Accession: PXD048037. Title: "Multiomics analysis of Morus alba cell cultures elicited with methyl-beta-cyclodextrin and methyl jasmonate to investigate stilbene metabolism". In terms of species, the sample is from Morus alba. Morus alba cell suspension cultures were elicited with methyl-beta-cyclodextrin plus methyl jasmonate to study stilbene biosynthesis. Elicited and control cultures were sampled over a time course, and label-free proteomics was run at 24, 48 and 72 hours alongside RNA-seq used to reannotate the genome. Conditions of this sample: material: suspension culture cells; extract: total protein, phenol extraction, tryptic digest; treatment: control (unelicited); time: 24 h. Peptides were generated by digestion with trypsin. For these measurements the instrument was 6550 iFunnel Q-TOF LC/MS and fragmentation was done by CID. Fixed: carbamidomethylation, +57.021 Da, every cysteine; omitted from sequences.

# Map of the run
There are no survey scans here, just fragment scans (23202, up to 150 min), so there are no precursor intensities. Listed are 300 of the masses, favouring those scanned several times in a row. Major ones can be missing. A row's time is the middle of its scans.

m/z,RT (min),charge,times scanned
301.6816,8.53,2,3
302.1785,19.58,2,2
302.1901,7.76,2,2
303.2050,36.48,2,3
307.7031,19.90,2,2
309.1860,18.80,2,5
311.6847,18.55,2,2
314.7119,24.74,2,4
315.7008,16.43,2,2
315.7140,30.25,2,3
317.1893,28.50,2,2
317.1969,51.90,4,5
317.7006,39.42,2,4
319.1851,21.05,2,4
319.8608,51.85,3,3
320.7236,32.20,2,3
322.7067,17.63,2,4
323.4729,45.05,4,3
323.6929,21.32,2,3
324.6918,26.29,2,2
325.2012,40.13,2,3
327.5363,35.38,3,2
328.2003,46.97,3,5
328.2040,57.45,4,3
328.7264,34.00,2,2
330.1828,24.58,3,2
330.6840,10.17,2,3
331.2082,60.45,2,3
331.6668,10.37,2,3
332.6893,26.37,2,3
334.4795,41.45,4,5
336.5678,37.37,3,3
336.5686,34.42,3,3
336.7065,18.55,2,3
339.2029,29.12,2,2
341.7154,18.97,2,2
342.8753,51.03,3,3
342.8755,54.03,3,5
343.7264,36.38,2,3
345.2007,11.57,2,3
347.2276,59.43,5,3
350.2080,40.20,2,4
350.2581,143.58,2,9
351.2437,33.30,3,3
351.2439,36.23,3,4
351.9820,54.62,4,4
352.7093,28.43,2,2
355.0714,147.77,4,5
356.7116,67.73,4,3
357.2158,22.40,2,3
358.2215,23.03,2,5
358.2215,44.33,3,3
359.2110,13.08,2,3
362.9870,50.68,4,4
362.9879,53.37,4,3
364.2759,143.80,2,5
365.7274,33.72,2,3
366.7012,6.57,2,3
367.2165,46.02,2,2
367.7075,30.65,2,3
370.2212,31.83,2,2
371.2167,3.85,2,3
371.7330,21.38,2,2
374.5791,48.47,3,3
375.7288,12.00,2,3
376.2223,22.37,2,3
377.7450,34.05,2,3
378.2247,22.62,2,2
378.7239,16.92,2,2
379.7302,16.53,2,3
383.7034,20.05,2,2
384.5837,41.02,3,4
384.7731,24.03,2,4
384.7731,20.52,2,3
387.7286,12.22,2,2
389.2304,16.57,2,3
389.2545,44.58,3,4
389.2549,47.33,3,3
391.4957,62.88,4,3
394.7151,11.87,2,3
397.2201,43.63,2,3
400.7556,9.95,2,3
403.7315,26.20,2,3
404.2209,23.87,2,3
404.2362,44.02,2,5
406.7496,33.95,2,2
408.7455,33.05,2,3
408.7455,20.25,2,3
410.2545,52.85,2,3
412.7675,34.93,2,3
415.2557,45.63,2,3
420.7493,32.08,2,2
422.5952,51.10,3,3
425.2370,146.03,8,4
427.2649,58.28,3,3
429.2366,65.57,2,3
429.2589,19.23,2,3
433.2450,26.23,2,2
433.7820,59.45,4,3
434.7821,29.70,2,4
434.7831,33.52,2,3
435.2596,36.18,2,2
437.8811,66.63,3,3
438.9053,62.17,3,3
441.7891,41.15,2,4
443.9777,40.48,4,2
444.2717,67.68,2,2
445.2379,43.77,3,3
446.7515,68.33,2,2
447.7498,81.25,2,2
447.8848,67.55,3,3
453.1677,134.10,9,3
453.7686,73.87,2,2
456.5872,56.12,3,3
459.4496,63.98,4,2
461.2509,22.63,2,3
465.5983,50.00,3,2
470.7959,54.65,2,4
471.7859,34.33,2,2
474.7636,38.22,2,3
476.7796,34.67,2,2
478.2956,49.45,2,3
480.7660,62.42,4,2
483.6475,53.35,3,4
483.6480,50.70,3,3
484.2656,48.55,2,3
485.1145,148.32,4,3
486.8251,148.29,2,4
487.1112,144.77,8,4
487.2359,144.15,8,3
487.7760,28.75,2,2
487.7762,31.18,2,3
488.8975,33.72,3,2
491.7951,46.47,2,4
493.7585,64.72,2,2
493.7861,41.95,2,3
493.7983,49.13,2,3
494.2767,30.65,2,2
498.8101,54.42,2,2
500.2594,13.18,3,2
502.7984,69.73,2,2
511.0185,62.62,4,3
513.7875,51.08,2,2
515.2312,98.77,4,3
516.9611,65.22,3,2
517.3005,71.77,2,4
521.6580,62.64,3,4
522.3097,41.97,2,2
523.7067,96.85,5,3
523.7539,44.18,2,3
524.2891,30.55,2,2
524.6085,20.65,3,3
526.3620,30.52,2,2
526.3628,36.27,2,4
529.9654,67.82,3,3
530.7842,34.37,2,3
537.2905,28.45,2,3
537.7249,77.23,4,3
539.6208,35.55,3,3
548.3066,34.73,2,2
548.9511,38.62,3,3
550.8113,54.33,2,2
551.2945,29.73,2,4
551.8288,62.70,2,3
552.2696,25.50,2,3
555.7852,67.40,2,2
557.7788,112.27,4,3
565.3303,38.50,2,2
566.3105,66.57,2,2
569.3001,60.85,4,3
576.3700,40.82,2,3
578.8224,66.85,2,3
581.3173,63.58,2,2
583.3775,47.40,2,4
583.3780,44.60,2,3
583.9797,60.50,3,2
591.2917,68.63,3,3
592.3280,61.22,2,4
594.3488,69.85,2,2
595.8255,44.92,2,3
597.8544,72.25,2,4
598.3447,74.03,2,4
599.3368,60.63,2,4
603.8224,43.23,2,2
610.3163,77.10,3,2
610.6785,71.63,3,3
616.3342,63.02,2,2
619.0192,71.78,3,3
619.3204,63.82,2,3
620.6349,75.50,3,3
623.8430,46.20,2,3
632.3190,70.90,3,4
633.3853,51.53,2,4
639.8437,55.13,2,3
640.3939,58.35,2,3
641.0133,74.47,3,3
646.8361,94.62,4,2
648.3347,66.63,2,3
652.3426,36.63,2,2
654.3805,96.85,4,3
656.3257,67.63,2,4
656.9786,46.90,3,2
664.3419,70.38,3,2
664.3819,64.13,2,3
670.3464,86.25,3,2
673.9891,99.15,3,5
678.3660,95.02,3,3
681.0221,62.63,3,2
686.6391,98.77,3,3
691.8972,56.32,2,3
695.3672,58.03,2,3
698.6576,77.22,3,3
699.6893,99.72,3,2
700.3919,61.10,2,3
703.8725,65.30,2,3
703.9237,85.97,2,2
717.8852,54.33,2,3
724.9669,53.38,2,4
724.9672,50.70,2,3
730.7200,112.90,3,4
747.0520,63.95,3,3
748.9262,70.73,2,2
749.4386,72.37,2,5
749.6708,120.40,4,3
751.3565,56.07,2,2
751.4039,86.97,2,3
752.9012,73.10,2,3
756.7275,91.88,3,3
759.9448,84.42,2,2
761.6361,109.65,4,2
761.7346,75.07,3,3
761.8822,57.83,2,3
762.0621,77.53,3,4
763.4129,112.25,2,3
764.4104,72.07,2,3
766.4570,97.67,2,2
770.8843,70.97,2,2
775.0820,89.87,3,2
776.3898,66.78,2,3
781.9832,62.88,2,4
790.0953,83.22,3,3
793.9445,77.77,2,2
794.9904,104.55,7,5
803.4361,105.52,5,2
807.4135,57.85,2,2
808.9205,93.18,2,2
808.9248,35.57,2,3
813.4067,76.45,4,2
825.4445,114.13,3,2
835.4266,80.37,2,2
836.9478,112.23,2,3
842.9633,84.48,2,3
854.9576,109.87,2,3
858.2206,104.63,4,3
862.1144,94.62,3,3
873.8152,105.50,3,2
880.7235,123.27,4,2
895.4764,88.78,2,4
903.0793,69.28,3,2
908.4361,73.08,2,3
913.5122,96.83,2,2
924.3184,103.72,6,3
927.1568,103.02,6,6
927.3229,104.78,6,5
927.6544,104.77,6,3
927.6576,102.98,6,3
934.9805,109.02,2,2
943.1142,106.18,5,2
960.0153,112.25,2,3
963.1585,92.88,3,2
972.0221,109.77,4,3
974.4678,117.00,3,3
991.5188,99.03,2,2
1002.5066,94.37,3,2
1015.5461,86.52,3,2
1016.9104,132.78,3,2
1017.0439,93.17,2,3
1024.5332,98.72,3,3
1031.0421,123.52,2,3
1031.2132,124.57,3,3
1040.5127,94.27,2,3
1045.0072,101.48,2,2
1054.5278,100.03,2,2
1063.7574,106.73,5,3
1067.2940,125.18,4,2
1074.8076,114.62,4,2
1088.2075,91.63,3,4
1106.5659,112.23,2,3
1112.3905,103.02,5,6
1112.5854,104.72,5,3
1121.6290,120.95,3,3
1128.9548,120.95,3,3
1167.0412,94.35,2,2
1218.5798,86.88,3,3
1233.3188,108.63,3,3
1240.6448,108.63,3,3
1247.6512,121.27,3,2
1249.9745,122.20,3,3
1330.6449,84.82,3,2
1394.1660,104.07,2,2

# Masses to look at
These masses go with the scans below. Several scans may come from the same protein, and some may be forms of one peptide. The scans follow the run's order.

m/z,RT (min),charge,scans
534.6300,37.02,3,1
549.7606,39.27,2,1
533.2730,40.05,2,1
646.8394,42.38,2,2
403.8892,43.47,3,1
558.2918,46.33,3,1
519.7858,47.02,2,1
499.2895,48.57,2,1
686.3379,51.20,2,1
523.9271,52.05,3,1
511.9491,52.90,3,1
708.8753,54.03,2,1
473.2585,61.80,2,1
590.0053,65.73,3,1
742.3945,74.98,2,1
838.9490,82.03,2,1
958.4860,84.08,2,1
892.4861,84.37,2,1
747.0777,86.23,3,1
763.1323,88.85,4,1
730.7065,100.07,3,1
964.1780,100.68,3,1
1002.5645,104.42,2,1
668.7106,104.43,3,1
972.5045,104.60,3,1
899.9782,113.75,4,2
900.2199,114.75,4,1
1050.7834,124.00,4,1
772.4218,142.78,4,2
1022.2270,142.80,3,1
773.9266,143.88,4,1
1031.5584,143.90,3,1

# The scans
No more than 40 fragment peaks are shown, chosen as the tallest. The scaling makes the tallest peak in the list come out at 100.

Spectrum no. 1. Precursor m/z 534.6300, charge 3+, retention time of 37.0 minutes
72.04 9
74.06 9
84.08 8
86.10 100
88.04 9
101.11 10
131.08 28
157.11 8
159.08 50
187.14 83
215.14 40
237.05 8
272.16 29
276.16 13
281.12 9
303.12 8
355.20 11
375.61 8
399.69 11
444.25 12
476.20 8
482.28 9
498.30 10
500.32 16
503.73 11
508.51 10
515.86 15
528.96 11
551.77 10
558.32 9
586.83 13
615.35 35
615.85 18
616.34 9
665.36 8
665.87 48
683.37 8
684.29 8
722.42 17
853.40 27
Ranking:
#1 SAITGGGASSSLLPQKK, probability 0.90
Assigned peaks: y1++ 74.06, immonium K-NH3 84.08, immonium L/I 86.10, immonium K 101.11, a2 131.08, b2 159.08, int IT-CO 187.14, int IT 215.14, b3 272.16, b4-H2O 355.20, y4 500.32, precursor-NH3+++ 528.96, y11++ 558.32, y12++ 586.83, y13++ 615.35, y14++ 665.87, y15++ 722.42

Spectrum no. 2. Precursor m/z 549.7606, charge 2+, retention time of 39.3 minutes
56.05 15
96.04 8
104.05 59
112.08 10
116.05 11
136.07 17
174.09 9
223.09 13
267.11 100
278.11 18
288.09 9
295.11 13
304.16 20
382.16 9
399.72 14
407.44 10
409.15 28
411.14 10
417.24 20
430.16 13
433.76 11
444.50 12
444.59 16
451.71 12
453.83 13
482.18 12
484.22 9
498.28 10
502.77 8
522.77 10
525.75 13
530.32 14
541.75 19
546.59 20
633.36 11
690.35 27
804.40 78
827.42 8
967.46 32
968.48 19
Ranking:
#1 MYNCLIER, probability 0.99
Assigned peaks: immonium M 104.05, immonium Y 136.07, a2 267.11, b2 295.11, y2 304.16, b3 409.15, y3 417.24, y4 530.32, y5 690.35, y6 804.40, y7 967.46

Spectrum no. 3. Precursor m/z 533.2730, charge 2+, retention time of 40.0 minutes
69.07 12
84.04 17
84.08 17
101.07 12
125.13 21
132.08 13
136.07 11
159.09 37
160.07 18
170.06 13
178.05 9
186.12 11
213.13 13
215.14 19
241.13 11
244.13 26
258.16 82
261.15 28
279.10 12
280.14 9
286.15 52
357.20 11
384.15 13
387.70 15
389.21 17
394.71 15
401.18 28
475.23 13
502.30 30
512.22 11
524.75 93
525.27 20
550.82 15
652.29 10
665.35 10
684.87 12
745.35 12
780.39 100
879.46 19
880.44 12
Ranking:
#1 WVDYIQNK, probability 0.99
Assigned peaks: immonium Q-NH3 84.04, immonium K-NH3 84.08, immonium W 159.09, y2-NH3 244.13, a2 258.16, y2 261.15, b2 286.15, y3 389.21, b3 401.18, y4 502.30, precursor-NH3++ 524.75, y6 780.39, y7 879.46

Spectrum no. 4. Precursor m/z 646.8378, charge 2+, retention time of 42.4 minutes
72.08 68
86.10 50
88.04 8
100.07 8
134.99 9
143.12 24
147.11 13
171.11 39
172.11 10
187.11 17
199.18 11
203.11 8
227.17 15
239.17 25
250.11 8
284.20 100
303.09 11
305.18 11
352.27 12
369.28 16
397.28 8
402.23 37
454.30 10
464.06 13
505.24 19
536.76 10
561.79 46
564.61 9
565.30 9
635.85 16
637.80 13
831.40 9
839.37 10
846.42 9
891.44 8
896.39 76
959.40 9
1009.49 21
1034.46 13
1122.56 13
Ranking:
#1 AVLIGCNYPGTK, probability 0.99
Assigned peaks: immonium V 72.08, immonium L/I 86.10, a2 143.12, y1 147.11, b2 171.11, int LI-CO 199.18, int LI 227.17, b3 284.20, y3 305.18, b4 397.28, y4 402.23, b5 454.30, y9++ 505.24, y10++ 561.79, y5 565.30, y7 839.37, b8 891.44, y8 896.39, y9 1009.49, y10 1122.56

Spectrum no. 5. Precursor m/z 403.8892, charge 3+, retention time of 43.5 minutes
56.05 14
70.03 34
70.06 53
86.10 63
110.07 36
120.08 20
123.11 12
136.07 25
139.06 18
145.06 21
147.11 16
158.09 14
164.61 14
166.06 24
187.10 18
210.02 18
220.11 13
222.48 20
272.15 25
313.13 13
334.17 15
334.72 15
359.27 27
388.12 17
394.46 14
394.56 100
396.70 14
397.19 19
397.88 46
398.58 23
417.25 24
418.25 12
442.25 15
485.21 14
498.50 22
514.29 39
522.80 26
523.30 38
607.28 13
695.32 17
Ranking: unassigned

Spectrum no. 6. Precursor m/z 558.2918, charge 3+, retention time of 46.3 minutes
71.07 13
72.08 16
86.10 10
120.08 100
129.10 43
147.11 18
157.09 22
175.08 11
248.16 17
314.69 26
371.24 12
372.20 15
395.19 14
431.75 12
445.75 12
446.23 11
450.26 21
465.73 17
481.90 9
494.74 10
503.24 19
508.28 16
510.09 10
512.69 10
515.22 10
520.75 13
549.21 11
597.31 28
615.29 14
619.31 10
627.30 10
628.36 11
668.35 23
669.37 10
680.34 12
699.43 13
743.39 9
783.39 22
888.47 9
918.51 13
Ranking:
#1 KKLED(+14.02)DFDAFTTTK, probability 0.45
#2 KKLE(+14.02)DDFDAFTTTK, probability 0.30
#3 KK(+14.02)LEDDFDAFTTTK, probability 0.10
These differ only in where the modification sits.
Assigned peaks, assuming the first: immonium L/I 86.10, immonium F 120.08, b2++ 129.10, y1 147.11, y2 248.16, b5++ 314.69, b6++ 372.20, y4 450.26, y8++ 465.73, b8-NH3++ 494.74, b8++ 503.24, y5 597.31, b5 628.36, y6 668.35, b6 743.39, y7 783.39

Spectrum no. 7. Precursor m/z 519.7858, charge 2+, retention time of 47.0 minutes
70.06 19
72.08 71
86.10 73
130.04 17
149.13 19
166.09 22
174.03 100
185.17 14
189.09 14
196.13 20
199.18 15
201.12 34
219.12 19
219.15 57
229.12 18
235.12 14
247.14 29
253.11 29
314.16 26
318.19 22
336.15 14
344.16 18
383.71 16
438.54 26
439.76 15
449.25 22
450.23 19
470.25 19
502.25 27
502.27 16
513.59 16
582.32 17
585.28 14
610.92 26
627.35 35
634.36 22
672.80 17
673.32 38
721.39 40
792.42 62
Ranking:
#1 VFASGKPVSF, probability 0.99
Assigned peaks: immonium P 70.06, immonium V 72.08, y1 166.09, a2 219.15, b2 247.14, y2 253.11, y4 449.25, y9++ 470.25, y6 634.36, y7 721.39, y8 792.42

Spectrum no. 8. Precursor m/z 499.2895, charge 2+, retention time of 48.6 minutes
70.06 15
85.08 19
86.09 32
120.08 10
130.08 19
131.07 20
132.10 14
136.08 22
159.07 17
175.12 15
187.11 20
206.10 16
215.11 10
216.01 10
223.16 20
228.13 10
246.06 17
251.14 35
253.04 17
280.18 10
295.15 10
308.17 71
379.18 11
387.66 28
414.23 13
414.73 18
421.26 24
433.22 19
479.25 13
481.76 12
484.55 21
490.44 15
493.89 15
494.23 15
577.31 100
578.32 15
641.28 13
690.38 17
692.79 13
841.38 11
Ranking:
#1 GIHIPSAFR, probability 0.85
Assigned peaks: immonium P 70.06, immonium L/I 86.09, y1 175.12, a3 280.18, b3 308.17, y7++ 414.23, b4 421.26, y5 577.31, y6 690.38

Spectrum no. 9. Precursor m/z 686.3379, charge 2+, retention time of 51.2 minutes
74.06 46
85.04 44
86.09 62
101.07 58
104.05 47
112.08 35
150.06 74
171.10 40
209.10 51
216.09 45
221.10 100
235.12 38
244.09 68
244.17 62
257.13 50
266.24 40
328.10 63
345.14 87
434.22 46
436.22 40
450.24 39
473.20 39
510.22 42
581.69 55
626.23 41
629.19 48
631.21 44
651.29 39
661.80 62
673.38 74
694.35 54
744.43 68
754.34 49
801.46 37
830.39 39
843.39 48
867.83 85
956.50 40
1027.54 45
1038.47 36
Ranking:
#1 TNEAIATAHELAM, probability 0.99
Assigned peaks: a1 74.06, immonium L/I 86.09, immonium M 104.05, y1 150.06, b2 216.09, y2 221.10, b3 345.14, y7-H2O 754.34, y8 843.39, y9 956.50, y10 1027.54, b10 1038.47

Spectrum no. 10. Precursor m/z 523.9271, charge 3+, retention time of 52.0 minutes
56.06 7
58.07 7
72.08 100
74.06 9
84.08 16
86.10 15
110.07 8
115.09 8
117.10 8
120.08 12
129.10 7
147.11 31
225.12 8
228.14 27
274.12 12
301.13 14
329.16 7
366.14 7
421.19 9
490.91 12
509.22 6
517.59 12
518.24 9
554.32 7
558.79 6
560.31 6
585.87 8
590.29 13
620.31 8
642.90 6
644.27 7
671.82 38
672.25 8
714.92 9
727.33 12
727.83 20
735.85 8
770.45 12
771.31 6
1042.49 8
Ranking:
#1 VQYHEETEFFIK, probability 0.99
Assigned peaks: immonium V 72.08, y1++ 74.06, immonium L/I 86.10, immonium H 110.07, immonium F 120.08, y1-H2O 129.10, y1 147.11, b2 228.14, int YH 301.13, b5++ 329.16, precursor-NH3+++ 518.24, y4 554.32, y9++ 590.29, y10++ 671.82, y11-NH3++ 727.33, y11++ 735.85, y8 1042.49

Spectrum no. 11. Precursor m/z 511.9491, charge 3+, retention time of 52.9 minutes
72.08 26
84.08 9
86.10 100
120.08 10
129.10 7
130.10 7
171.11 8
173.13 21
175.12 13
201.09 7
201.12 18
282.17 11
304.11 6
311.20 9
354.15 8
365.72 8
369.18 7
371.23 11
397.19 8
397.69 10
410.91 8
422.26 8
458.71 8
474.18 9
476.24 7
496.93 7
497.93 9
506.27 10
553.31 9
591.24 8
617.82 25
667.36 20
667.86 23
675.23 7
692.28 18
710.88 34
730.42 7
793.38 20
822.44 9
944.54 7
Ranking:
#1 ISVEALKPSDTFAR, probability 0.90
Assigned peaks: immonium V 72.08, immonium K-NH3 84.08, immonium L/I 86.10, immonium F 120.08, a2 173.13, y1 175.12, int EA 201.09, b2 201.12, b7++ 371.23, y7++ 397.19, precursor-NH3+++ 506.27, y10++ 553.31, y11++ 617.82, y12++ 667.36, y12++ isotope 667.86, y13++ 710.88, y7 793.38

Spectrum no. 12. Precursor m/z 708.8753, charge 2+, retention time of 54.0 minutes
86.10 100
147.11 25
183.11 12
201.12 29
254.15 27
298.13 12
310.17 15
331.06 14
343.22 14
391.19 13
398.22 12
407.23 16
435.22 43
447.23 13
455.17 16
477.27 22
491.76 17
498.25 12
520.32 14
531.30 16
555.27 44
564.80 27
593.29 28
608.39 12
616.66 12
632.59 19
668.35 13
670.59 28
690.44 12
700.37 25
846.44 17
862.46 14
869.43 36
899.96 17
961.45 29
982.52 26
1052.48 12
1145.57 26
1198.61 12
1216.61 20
Ranking:
#1 LSAYLNSLGTSYK, probability 0.99
Assigned peaks: immonium L/I 86.10, y1 147.11, b2-H2O 183.11, b2 201.12, b3-H2O 254.15, y2 310.17, int YLN 391.19, a4 407.23, b4 435.22, y9++ 491.76, y4 498.25, y5 555.27, y6 668.35, precursor-NH3++ 700.37, b8 862.46, y8 869.43, y9 982.52, y10 1145.57, y11-H2O 1198.61, y11 1216.61

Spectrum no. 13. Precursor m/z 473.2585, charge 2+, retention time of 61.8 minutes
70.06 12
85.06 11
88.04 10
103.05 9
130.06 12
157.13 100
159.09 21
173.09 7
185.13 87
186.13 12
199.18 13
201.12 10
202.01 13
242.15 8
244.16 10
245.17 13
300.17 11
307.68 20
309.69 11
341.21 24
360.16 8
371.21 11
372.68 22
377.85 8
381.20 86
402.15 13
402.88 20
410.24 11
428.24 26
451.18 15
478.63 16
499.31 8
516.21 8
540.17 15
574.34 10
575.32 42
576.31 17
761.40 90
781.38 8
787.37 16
Ranking:
#1 ALWFSPPK, probability 0.85
Assigned peaks: immonium P 70.06, a2 157.13, immonium W 159.09, b2 185.13, int LW 300.17, y3 341.21, b3 371.21, y6-NH3++ 372.68, y6++ 381.20, y4-H2O 410.24, y4 428.24, y5 575.32, y6 761.40

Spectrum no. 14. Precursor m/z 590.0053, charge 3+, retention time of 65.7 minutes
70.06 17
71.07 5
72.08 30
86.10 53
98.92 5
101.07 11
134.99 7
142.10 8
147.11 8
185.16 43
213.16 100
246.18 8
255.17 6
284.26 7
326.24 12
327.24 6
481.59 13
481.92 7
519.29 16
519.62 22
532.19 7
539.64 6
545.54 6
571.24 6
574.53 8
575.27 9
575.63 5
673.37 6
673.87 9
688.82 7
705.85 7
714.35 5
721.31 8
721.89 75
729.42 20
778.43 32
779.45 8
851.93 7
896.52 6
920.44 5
Ranking:
#1 LVLPQFNNLPEKEVK, probability 0.90
Assigned peaks: immonium P 70.06, immonium V 72.08, immonium L/I 86.10, y1 147.11, a2 185.16, b2 213.16, y2 246.18, b3 326.24, y13+++ 519.29, y13+++ isotope 519.62, y11++ 673.37, y11++ isotope 673.87, y12++ 721.89, y6 729.42, y13++ 778.43

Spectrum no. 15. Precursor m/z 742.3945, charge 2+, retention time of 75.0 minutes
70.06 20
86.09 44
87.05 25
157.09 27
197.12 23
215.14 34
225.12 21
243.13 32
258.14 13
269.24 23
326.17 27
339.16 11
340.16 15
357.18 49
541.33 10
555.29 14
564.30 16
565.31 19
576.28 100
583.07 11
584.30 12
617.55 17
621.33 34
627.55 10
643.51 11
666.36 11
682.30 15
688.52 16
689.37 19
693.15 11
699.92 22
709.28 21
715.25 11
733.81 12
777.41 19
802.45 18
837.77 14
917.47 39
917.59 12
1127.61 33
Ranking:
#1 ELNPIDIIPGGSMK, probability 0.90
Assigned peaks: immonium P 70.06, immonium L/I 86.09, a2 215.14, b2-H2O 225.12, b2 243.13, int PID 326.17, b3-H2O 339.16, b3 357.18, y11++ 564.30, y6 576.28, y12++ 621.33, y7 689.37, b7-H2O 777.41, y8 802.45, y9 917.47, y11 1127.61

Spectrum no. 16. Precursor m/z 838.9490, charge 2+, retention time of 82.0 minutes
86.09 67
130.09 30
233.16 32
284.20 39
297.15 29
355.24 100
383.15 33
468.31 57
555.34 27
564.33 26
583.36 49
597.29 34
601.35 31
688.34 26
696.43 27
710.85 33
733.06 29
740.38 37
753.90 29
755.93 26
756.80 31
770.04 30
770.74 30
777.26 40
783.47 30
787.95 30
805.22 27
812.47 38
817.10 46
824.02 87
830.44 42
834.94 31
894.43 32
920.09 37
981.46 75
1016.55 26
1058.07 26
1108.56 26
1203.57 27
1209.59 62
Ranking: no peptide assigned

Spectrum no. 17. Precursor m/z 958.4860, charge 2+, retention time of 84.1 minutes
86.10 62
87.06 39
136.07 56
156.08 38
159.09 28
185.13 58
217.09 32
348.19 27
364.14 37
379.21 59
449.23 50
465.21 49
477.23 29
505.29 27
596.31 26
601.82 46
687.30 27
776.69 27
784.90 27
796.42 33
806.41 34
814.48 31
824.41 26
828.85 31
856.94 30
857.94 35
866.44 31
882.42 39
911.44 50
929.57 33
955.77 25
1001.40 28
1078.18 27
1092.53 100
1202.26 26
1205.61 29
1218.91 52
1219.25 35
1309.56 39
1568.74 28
Ranking:
#1 ALYTFDIGQNDLSVGFR, probability 0.90
Assigned peaks: immonium L/I 86.10, immonium N 87.06, immonium Y 136.07, b2 185.13, b3 348.19, y3 379.21, b4 449.23, int TFDI 477.23, b5 596.31, y14++ 784.90, a7 796.42, b7-H2O 806.41, b7 824.41, y15++ 866.44, y10 1092.53, y11 1205.61, y14 1568.74

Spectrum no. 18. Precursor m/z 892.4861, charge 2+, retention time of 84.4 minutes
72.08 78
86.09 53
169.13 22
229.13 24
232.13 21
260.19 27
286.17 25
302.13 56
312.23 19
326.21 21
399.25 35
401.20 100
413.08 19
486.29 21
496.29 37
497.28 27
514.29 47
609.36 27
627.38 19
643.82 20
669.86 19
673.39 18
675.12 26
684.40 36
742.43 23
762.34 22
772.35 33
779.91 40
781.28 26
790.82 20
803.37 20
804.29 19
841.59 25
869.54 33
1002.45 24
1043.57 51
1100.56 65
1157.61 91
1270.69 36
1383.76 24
Ranking:
#1 DSVVLLGGPSWTVQLGR, probability 0.90
Assigned peaks: immonium V 72.08, immonium L/I 86.09, b3 302.13, int VVL 312.23, b4 401.20, a5 486.29, b5 514.29, b6-H2O 609.36, b6 627.38, y6 673.39, b7 684.40, y9 1043.57, y11 1157.61, y12 1270.69, y13 1383.76

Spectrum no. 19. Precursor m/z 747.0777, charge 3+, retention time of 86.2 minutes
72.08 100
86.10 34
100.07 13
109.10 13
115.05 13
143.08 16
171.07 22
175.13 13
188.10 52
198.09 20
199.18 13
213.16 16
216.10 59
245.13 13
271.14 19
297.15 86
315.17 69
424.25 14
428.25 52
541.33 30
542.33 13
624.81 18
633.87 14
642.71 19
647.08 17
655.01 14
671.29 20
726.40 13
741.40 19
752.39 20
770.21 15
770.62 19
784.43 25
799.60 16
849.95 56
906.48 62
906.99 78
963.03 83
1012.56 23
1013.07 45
Ranking:
#1 NTVIIMTSNLGAEHLLAGLSGK, probability 0.60
Assigned peaks: immonium V 72.08, immonium L/I 86.10, a2 188.10, int VI 213.16, b2 216.10, int IM 245.13, b3-H2O 297.15, b3 315.17, b4 428.25, b5 541.33, precursor-NH3+++ 741.40, y17++ 849.95, y18++ 906.48, y18++ isotope 906.99, y19++ 963.03, y20++ 1012.56

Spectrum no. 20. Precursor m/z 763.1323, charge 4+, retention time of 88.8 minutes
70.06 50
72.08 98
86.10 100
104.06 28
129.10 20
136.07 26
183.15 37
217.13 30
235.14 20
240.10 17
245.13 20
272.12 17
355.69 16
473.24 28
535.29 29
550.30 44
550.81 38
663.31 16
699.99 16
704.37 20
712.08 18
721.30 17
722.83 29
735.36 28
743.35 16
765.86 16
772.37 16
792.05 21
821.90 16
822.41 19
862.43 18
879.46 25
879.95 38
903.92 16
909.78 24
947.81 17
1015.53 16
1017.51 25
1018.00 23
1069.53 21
Ranking: not identified

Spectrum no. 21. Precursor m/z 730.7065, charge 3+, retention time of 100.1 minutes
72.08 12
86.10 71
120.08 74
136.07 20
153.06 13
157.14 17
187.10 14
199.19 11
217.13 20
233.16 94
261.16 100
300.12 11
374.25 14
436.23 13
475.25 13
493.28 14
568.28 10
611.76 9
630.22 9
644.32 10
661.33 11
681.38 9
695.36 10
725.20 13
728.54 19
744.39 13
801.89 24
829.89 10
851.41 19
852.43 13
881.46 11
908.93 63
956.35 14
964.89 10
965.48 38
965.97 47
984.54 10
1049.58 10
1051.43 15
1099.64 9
Ranking:
#1 FLIDVDAWMDLRPAGLSDR, probability 0.90
Assigned peaks: immonium V 72.08, immonium L/I 86.10, immonium F 120.08, a2 233.16, b2 261.16, b3 374.25, y8++ 436.23, y14++ 801.89, y15++ 851.41, y16++ 908.93, y17++ 965.48, y9 984.54

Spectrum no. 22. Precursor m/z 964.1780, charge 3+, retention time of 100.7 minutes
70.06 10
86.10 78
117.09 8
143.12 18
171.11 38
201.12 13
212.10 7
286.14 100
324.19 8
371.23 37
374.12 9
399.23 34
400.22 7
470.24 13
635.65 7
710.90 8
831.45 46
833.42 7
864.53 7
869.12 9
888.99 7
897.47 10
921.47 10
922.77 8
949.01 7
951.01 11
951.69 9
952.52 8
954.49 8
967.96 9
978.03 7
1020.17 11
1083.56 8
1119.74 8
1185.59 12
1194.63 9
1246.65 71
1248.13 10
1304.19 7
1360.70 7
Ranking:
#1 GLDIPNVDLIIHYELPNSSEIFVHR, probability 0.60
Assigned peaks: immonium P 70.06, immonium L/I 86.10, a2 143.12, b2 171.11, b3 286.14, a4 371.23, b4 399.23, y10 1185.59, y21++ 1246.65, y23++ 1360.70

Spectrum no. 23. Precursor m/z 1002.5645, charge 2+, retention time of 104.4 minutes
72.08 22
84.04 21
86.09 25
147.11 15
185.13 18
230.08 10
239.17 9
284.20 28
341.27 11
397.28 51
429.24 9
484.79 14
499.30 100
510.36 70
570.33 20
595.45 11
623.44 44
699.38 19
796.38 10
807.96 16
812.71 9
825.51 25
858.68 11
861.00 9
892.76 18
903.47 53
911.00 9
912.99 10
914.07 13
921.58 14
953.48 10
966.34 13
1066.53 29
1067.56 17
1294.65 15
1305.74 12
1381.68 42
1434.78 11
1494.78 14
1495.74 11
Ranking:
#1 LAVLLISDIYGFEAPNLR, probability 0.99
Assigned peaks: immonium V 72.08, immonium L/I 86.09, b2 185.13, b3 284.20, b4 397.28, y4 499.30, b5 510.36, y5 570.33, a6 595.45, b6 623.44, y6 699.38, b8 825.51, y8 903.47, y9 1066.53, y11 1294.65, b12 1305.74, y12 1381.68, b13 1434.78, y13 1494.78

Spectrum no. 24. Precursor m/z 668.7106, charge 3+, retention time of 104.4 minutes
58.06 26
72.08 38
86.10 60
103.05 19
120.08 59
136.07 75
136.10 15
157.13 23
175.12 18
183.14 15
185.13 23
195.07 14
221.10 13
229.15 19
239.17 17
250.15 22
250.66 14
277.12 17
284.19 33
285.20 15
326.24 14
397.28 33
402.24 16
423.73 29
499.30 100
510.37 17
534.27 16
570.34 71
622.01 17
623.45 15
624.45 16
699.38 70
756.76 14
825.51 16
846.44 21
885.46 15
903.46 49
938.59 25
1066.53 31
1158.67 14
Same neutral mass as scan 23, in a different charge state and at about the same time. The peaks in common include scan 23's b5, b6, b8, y4, y5, y6, y8 and y9.
Ranking:
#1 LAVLLISDIYGFEAPNLR, probability 0.99
Assigned peaks: immonium V 72.08, immonium L/I 86.10, immonium F 120.08, immonium Y 136.07, a2 157.13, y1 175.12, b2 185.13, y4++ 250.15, int FE 277.12, b3 284.19, int VLL 326.24, b4 397.28, y7++ 423.73, y4 499.30, b5 510.37, y5 570.34, b6 623.45, y6 699.38, b8 825.51, y7 846.44, y8-H2O 885.46, y8 903.46, b9 938.59, y9 1066.53, b11 1158.67

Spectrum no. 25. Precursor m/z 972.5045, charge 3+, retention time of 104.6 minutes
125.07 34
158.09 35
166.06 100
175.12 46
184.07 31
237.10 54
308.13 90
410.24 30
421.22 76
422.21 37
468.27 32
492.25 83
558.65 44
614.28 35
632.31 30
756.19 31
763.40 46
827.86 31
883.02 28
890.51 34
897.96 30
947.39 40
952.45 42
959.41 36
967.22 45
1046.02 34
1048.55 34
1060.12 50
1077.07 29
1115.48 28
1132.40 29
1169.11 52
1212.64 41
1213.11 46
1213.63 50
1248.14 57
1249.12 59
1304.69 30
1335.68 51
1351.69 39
Ranking:
#1 (+27.99)-HAALASALGSLTWEKPLYSEFQQLAR, probability 0.40
Assigned peaks: y1-NH3 158.09, b1 166.06, y1 175.12, b2 237.10, b3 308.13, b4 421.22, b5 492.25, b7-H2O 632.31, b8 763.40, y14++ 897.96, y17++ 1048.55, y18++ 1077.07, y20++ 1169.11, y21++ 1212.64, y22++ 1248.14, y23++ 1304.69, b24++ 1335.68, y11 1351.69

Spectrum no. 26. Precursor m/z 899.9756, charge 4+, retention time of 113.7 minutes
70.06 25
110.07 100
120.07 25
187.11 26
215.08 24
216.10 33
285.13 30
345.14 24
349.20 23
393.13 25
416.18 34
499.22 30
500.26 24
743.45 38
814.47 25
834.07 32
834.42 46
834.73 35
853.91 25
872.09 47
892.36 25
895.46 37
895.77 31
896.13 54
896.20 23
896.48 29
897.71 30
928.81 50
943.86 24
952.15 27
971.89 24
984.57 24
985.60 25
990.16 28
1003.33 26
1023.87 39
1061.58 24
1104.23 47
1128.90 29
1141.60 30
Ranking:
#1 TNEAIATAHELAMSAGHAQFTPLHLAVALINDLR, probability 0.90
Assigned peaks: immonium P 70.06, b2 216.10, b3 345.14, b4 416.18, y6 743.45, y7 814.47, b24+++ 834.07, b26+++ 895.46, b28+++ 952.15, y9 984.57, b33+++ 1141.60

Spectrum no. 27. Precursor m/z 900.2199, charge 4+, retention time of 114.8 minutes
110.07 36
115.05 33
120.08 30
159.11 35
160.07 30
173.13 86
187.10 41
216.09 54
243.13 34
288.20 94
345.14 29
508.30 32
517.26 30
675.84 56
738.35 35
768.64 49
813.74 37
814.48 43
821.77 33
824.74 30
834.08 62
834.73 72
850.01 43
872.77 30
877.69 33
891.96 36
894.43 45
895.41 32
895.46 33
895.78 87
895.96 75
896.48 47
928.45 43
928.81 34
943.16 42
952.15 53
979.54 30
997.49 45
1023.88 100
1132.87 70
Ranking: unassigned

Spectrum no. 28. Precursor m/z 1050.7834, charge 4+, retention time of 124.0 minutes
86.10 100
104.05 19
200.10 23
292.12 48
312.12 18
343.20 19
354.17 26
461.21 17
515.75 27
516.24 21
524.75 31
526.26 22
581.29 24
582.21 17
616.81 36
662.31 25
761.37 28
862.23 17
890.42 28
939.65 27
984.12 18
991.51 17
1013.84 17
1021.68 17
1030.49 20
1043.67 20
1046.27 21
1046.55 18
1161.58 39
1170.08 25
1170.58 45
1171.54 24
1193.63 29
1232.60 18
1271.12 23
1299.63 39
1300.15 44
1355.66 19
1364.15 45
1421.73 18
Ranking:
#1 YGAIQEVESAIAQLEGTTDENLMLTETVGPEHIAEVVSR, probability 0.90
Assigned peaks: immonium L/I 86.10, b3 292.12, b5-NH3 516.24, b6 662.31, b7 761.37, b8 890.42, y28+++ 1013.84, b10-H2O 1030.49, precursor-H2O++++ 1046.27, b11 1161.58, y21++ 1170.08, y21++ isotope 1170.58, y11 1193.63, b12 1232.60, y23++ 1271.12, y24++ 1299.63, y25-NH3++ 1355.66, y25++ 1364.15

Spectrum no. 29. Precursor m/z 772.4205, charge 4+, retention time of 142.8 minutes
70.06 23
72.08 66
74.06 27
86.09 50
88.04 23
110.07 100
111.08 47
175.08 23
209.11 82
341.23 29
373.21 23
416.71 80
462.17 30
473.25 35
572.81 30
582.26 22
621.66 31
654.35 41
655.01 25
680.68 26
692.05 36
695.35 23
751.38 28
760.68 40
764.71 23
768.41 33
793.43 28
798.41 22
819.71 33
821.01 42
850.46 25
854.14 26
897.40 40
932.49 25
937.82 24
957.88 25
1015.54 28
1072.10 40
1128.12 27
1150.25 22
Ranking: unknown

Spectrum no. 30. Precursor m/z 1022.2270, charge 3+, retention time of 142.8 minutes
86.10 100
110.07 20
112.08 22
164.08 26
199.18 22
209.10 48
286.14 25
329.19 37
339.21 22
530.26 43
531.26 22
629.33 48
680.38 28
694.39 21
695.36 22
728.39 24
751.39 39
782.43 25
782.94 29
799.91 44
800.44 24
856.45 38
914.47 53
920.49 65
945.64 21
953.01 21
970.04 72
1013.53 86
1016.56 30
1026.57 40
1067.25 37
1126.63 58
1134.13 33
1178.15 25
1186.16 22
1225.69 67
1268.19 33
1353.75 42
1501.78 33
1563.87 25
Ranking:
#1 HAMEIIHLLTDLNPIQVIVDAVVNSGPR, probability 0.90
Assigned peaks: immonium L/I 86.10, immonium H 110.07, b2 209.10, y3 329.19, y5 530.26, y6 629.33, b6 695.36, y7 728.39, b13++ 751.39, y15++ 782.43, y15++ isotope 782.94, b14++ 799.91, y9 914.47, b16++ 920.49, b17++ 970.04, y10 1013.53, precursor-NH3+++ 1016.56, b18++ 1026.57, y11 1126.63, y12 1225.69, b23++ 1268.19, y13 1353.75, b13 1501.78, y15 1563.87

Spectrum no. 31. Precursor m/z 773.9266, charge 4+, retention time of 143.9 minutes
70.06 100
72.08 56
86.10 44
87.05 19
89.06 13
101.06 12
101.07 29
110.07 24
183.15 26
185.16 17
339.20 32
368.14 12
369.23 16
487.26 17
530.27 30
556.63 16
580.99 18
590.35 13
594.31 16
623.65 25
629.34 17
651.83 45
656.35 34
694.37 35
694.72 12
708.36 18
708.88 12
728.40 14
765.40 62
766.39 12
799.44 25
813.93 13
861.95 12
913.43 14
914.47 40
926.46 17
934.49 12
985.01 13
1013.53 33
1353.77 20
Ranking:
#1 (+27.99)-HAMEIIHLLTDLNPIQVIVDAVVNSGPR, probability 0.45
#2 HAMEIIHLLT(+27.99)DLNPIQVIVDAVVNSGPR, probability 0.10
These differ only in where the modification sits.
Assigned peaks, assuming the first: immonium P 70.06, immonium V 72.08, immonium L/I 86.10, immonium Q 101.07, immonium H 110.07, int PIQ 339.20, b3 368.14, int MEII 487.26, y5 530.27, b10++ 594.31, y6 629.34, b11++ 651.83, b17+++ 656.35, b12++ 708.36, y7 728.40, b13++ 765.40, y8 799.44, b14++ 813.93, b15-NH3++ 861.95, y9 914.47, b16++ 934.49, y10 1013.53, y13 1353.77

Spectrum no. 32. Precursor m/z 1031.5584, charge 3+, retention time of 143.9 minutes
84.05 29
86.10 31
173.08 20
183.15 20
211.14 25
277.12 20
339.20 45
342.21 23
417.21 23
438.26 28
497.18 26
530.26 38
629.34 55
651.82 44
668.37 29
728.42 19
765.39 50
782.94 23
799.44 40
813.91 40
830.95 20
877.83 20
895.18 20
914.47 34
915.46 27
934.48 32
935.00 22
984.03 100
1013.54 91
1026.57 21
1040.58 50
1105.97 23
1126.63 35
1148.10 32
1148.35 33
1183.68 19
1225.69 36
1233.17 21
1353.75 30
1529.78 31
Ranking: no peptide assigned

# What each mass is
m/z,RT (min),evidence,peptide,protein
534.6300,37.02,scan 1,SAITGGGASSSLLPQKK,RNA-binding protein 8A (W9RID6)
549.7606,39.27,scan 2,MYNCLIER,Peptidase C14 caspase domain-containing protein (W9QR00)
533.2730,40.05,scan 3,WVDYIQNK,Putative methionine--tRNA ligase (W9RLU8)
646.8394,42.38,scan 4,AVLIGCNYPGTK,Peptidase C14 caspase domain-containing protein (W9QR00)
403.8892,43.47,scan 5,unlabelled,-
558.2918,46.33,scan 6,KKLED(+14.02)DFDAFTTTK (site uncertain),a variant or close relative of UspA domain-containing protein (W9SF43)
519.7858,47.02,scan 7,VFASGKPVSF,Glycine cleavage system P protein (W9RBP3)
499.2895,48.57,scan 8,GIHIPSAFR,Peptidase C14 caspase domain-containing protein (W9QR00)
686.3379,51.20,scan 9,TNEAIATAHELAM,Chaperone protein (W9RSC3)
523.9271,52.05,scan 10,VQYHEETEFFIK,DNA-damage-repair/toleration protein (W9QKH1)
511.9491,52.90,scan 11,ISVEALKPSDTFAR,Glycine cleavage system P protein (W9RBP3)
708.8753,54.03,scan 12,LSAYLNSLGTSYK,GDSL esterase/lipase (W9S455)
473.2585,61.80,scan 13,ALWFSPPK,2-oxoadipate dioxygenase/decarboxylase (W9R1L8)
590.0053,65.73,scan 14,LVLPQFNNLPEKEVK,2-oxoadipate dioxygenase/decarboxylase (W9R1L8)
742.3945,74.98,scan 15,ELNPIDIIPGGSMK,DNA-damage-repair/toleration protein (W9QKH1)
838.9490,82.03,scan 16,unlabelled,-
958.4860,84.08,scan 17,ALYTFDIGQNDLSVGFR,GDSL esterase/lipase (W9S455)
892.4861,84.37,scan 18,DSVVLLGGPSWTVQLGR,Peroxidase (W9QU60)
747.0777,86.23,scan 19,NTVIIMTSNLGAEHLLAGLSGK (uncertain),"Chaperone protein (W9RSC3), if the peptide is right"
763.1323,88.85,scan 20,unlabelled,-
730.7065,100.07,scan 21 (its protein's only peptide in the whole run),FLIDVDAWMDLRPAGLSDR,"7,8-dihydroneopterin aldolase (W9QPY2) (rests on one peptide)"
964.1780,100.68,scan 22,GLDIPNVDLIIHYELPNSSEIFVHR (uncertain),"DEAD-box ATP-dependent RNA helicase 53 (W9T057), if the peptide is right"
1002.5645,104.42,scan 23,LAVLLISDIYGFEAPNLR,Dienelactone hydrolase domain-containing protein (W9SA73)
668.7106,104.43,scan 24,LAVLLISDIYGFEAPNLR,Dienelactone hydrolase domain-containing protein (W9SA73)
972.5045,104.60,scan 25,(+27.99)-HAALASALGSLTWEKPLYSEFQQLAR (only a guess),"2-oxoadipate dioxygenase/decarboxylase (W9R1L8), if the peptide is right"
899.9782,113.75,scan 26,TNEAIATAHELAMSAGHAQFTPLHLAVALINDLR,Chaperone protein (W9RSC3)
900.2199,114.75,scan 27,unlabelled,-
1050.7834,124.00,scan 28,YGAIQEVESAIAQLEGTTDENLMLTETVGPEHIAEVVSR,Chaperone protein (W9RSC3)
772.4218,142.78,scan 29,unlabelled,-
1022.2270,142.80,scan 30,HAMEIIHLLTDLNPIQVIVDAVVNSGPR,40S ribosomal protein S5 (W9RQK6)
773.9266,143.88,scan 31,(+27.99)-HAMEIIHLLTDLNPIQVIVDAVVNSGPR (only a guess),"40S ribosomal protein S5 (W9RQK6), if the peptide is right"
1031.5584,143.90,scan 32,unlabelled,-

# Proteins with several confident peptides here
- Scans 2, 4 and 8: 3 peptides of Peptidase C14 caspase domain-containing protein (L484_019225, W9QR00, Morus notabilis). These scans cover residues 5-16, 29-36 and 185-193 of its 432 residues.
- Scans 7 and 11: 2 peptides of Glycine cleavage system P protein (L484_019506, W9RBP3, Morus notabilis). These scans cover residues 83-96 and 522-531 of its 1059 residues.
- Scans 9, 26 and 28: 3 peptides of Chaperone protein (L484_004713, W9RSC3, Morus notabilis). These scans cover residues 10-43 and 505-543 of its 911 residues. Scan 19 may belong here too.
- Scans 10 and 15: 2 peptides of DNA-damage-repair/toleration protein (L484_006170, W9QKH1, Morus notabilis). These scans cover residues 190-203 and 269-280 of its 309 residues.
- Scans 12 and 17: 2 peptides of GDSL esterase/lipase (L484_001832, W9S455, Morus notabilis). These scans cover residues 81-93 and 161-177 of its 421 residues.
- Scans 13 and 14: 2 peptides of 2-oxoadipate dioxygenase/decarboxylase (L484_021088, W9R1L8, Morus notabilis). These scans cover residues 111-118 and 285-299 of its 329 residues. Scan 25 may belong here too.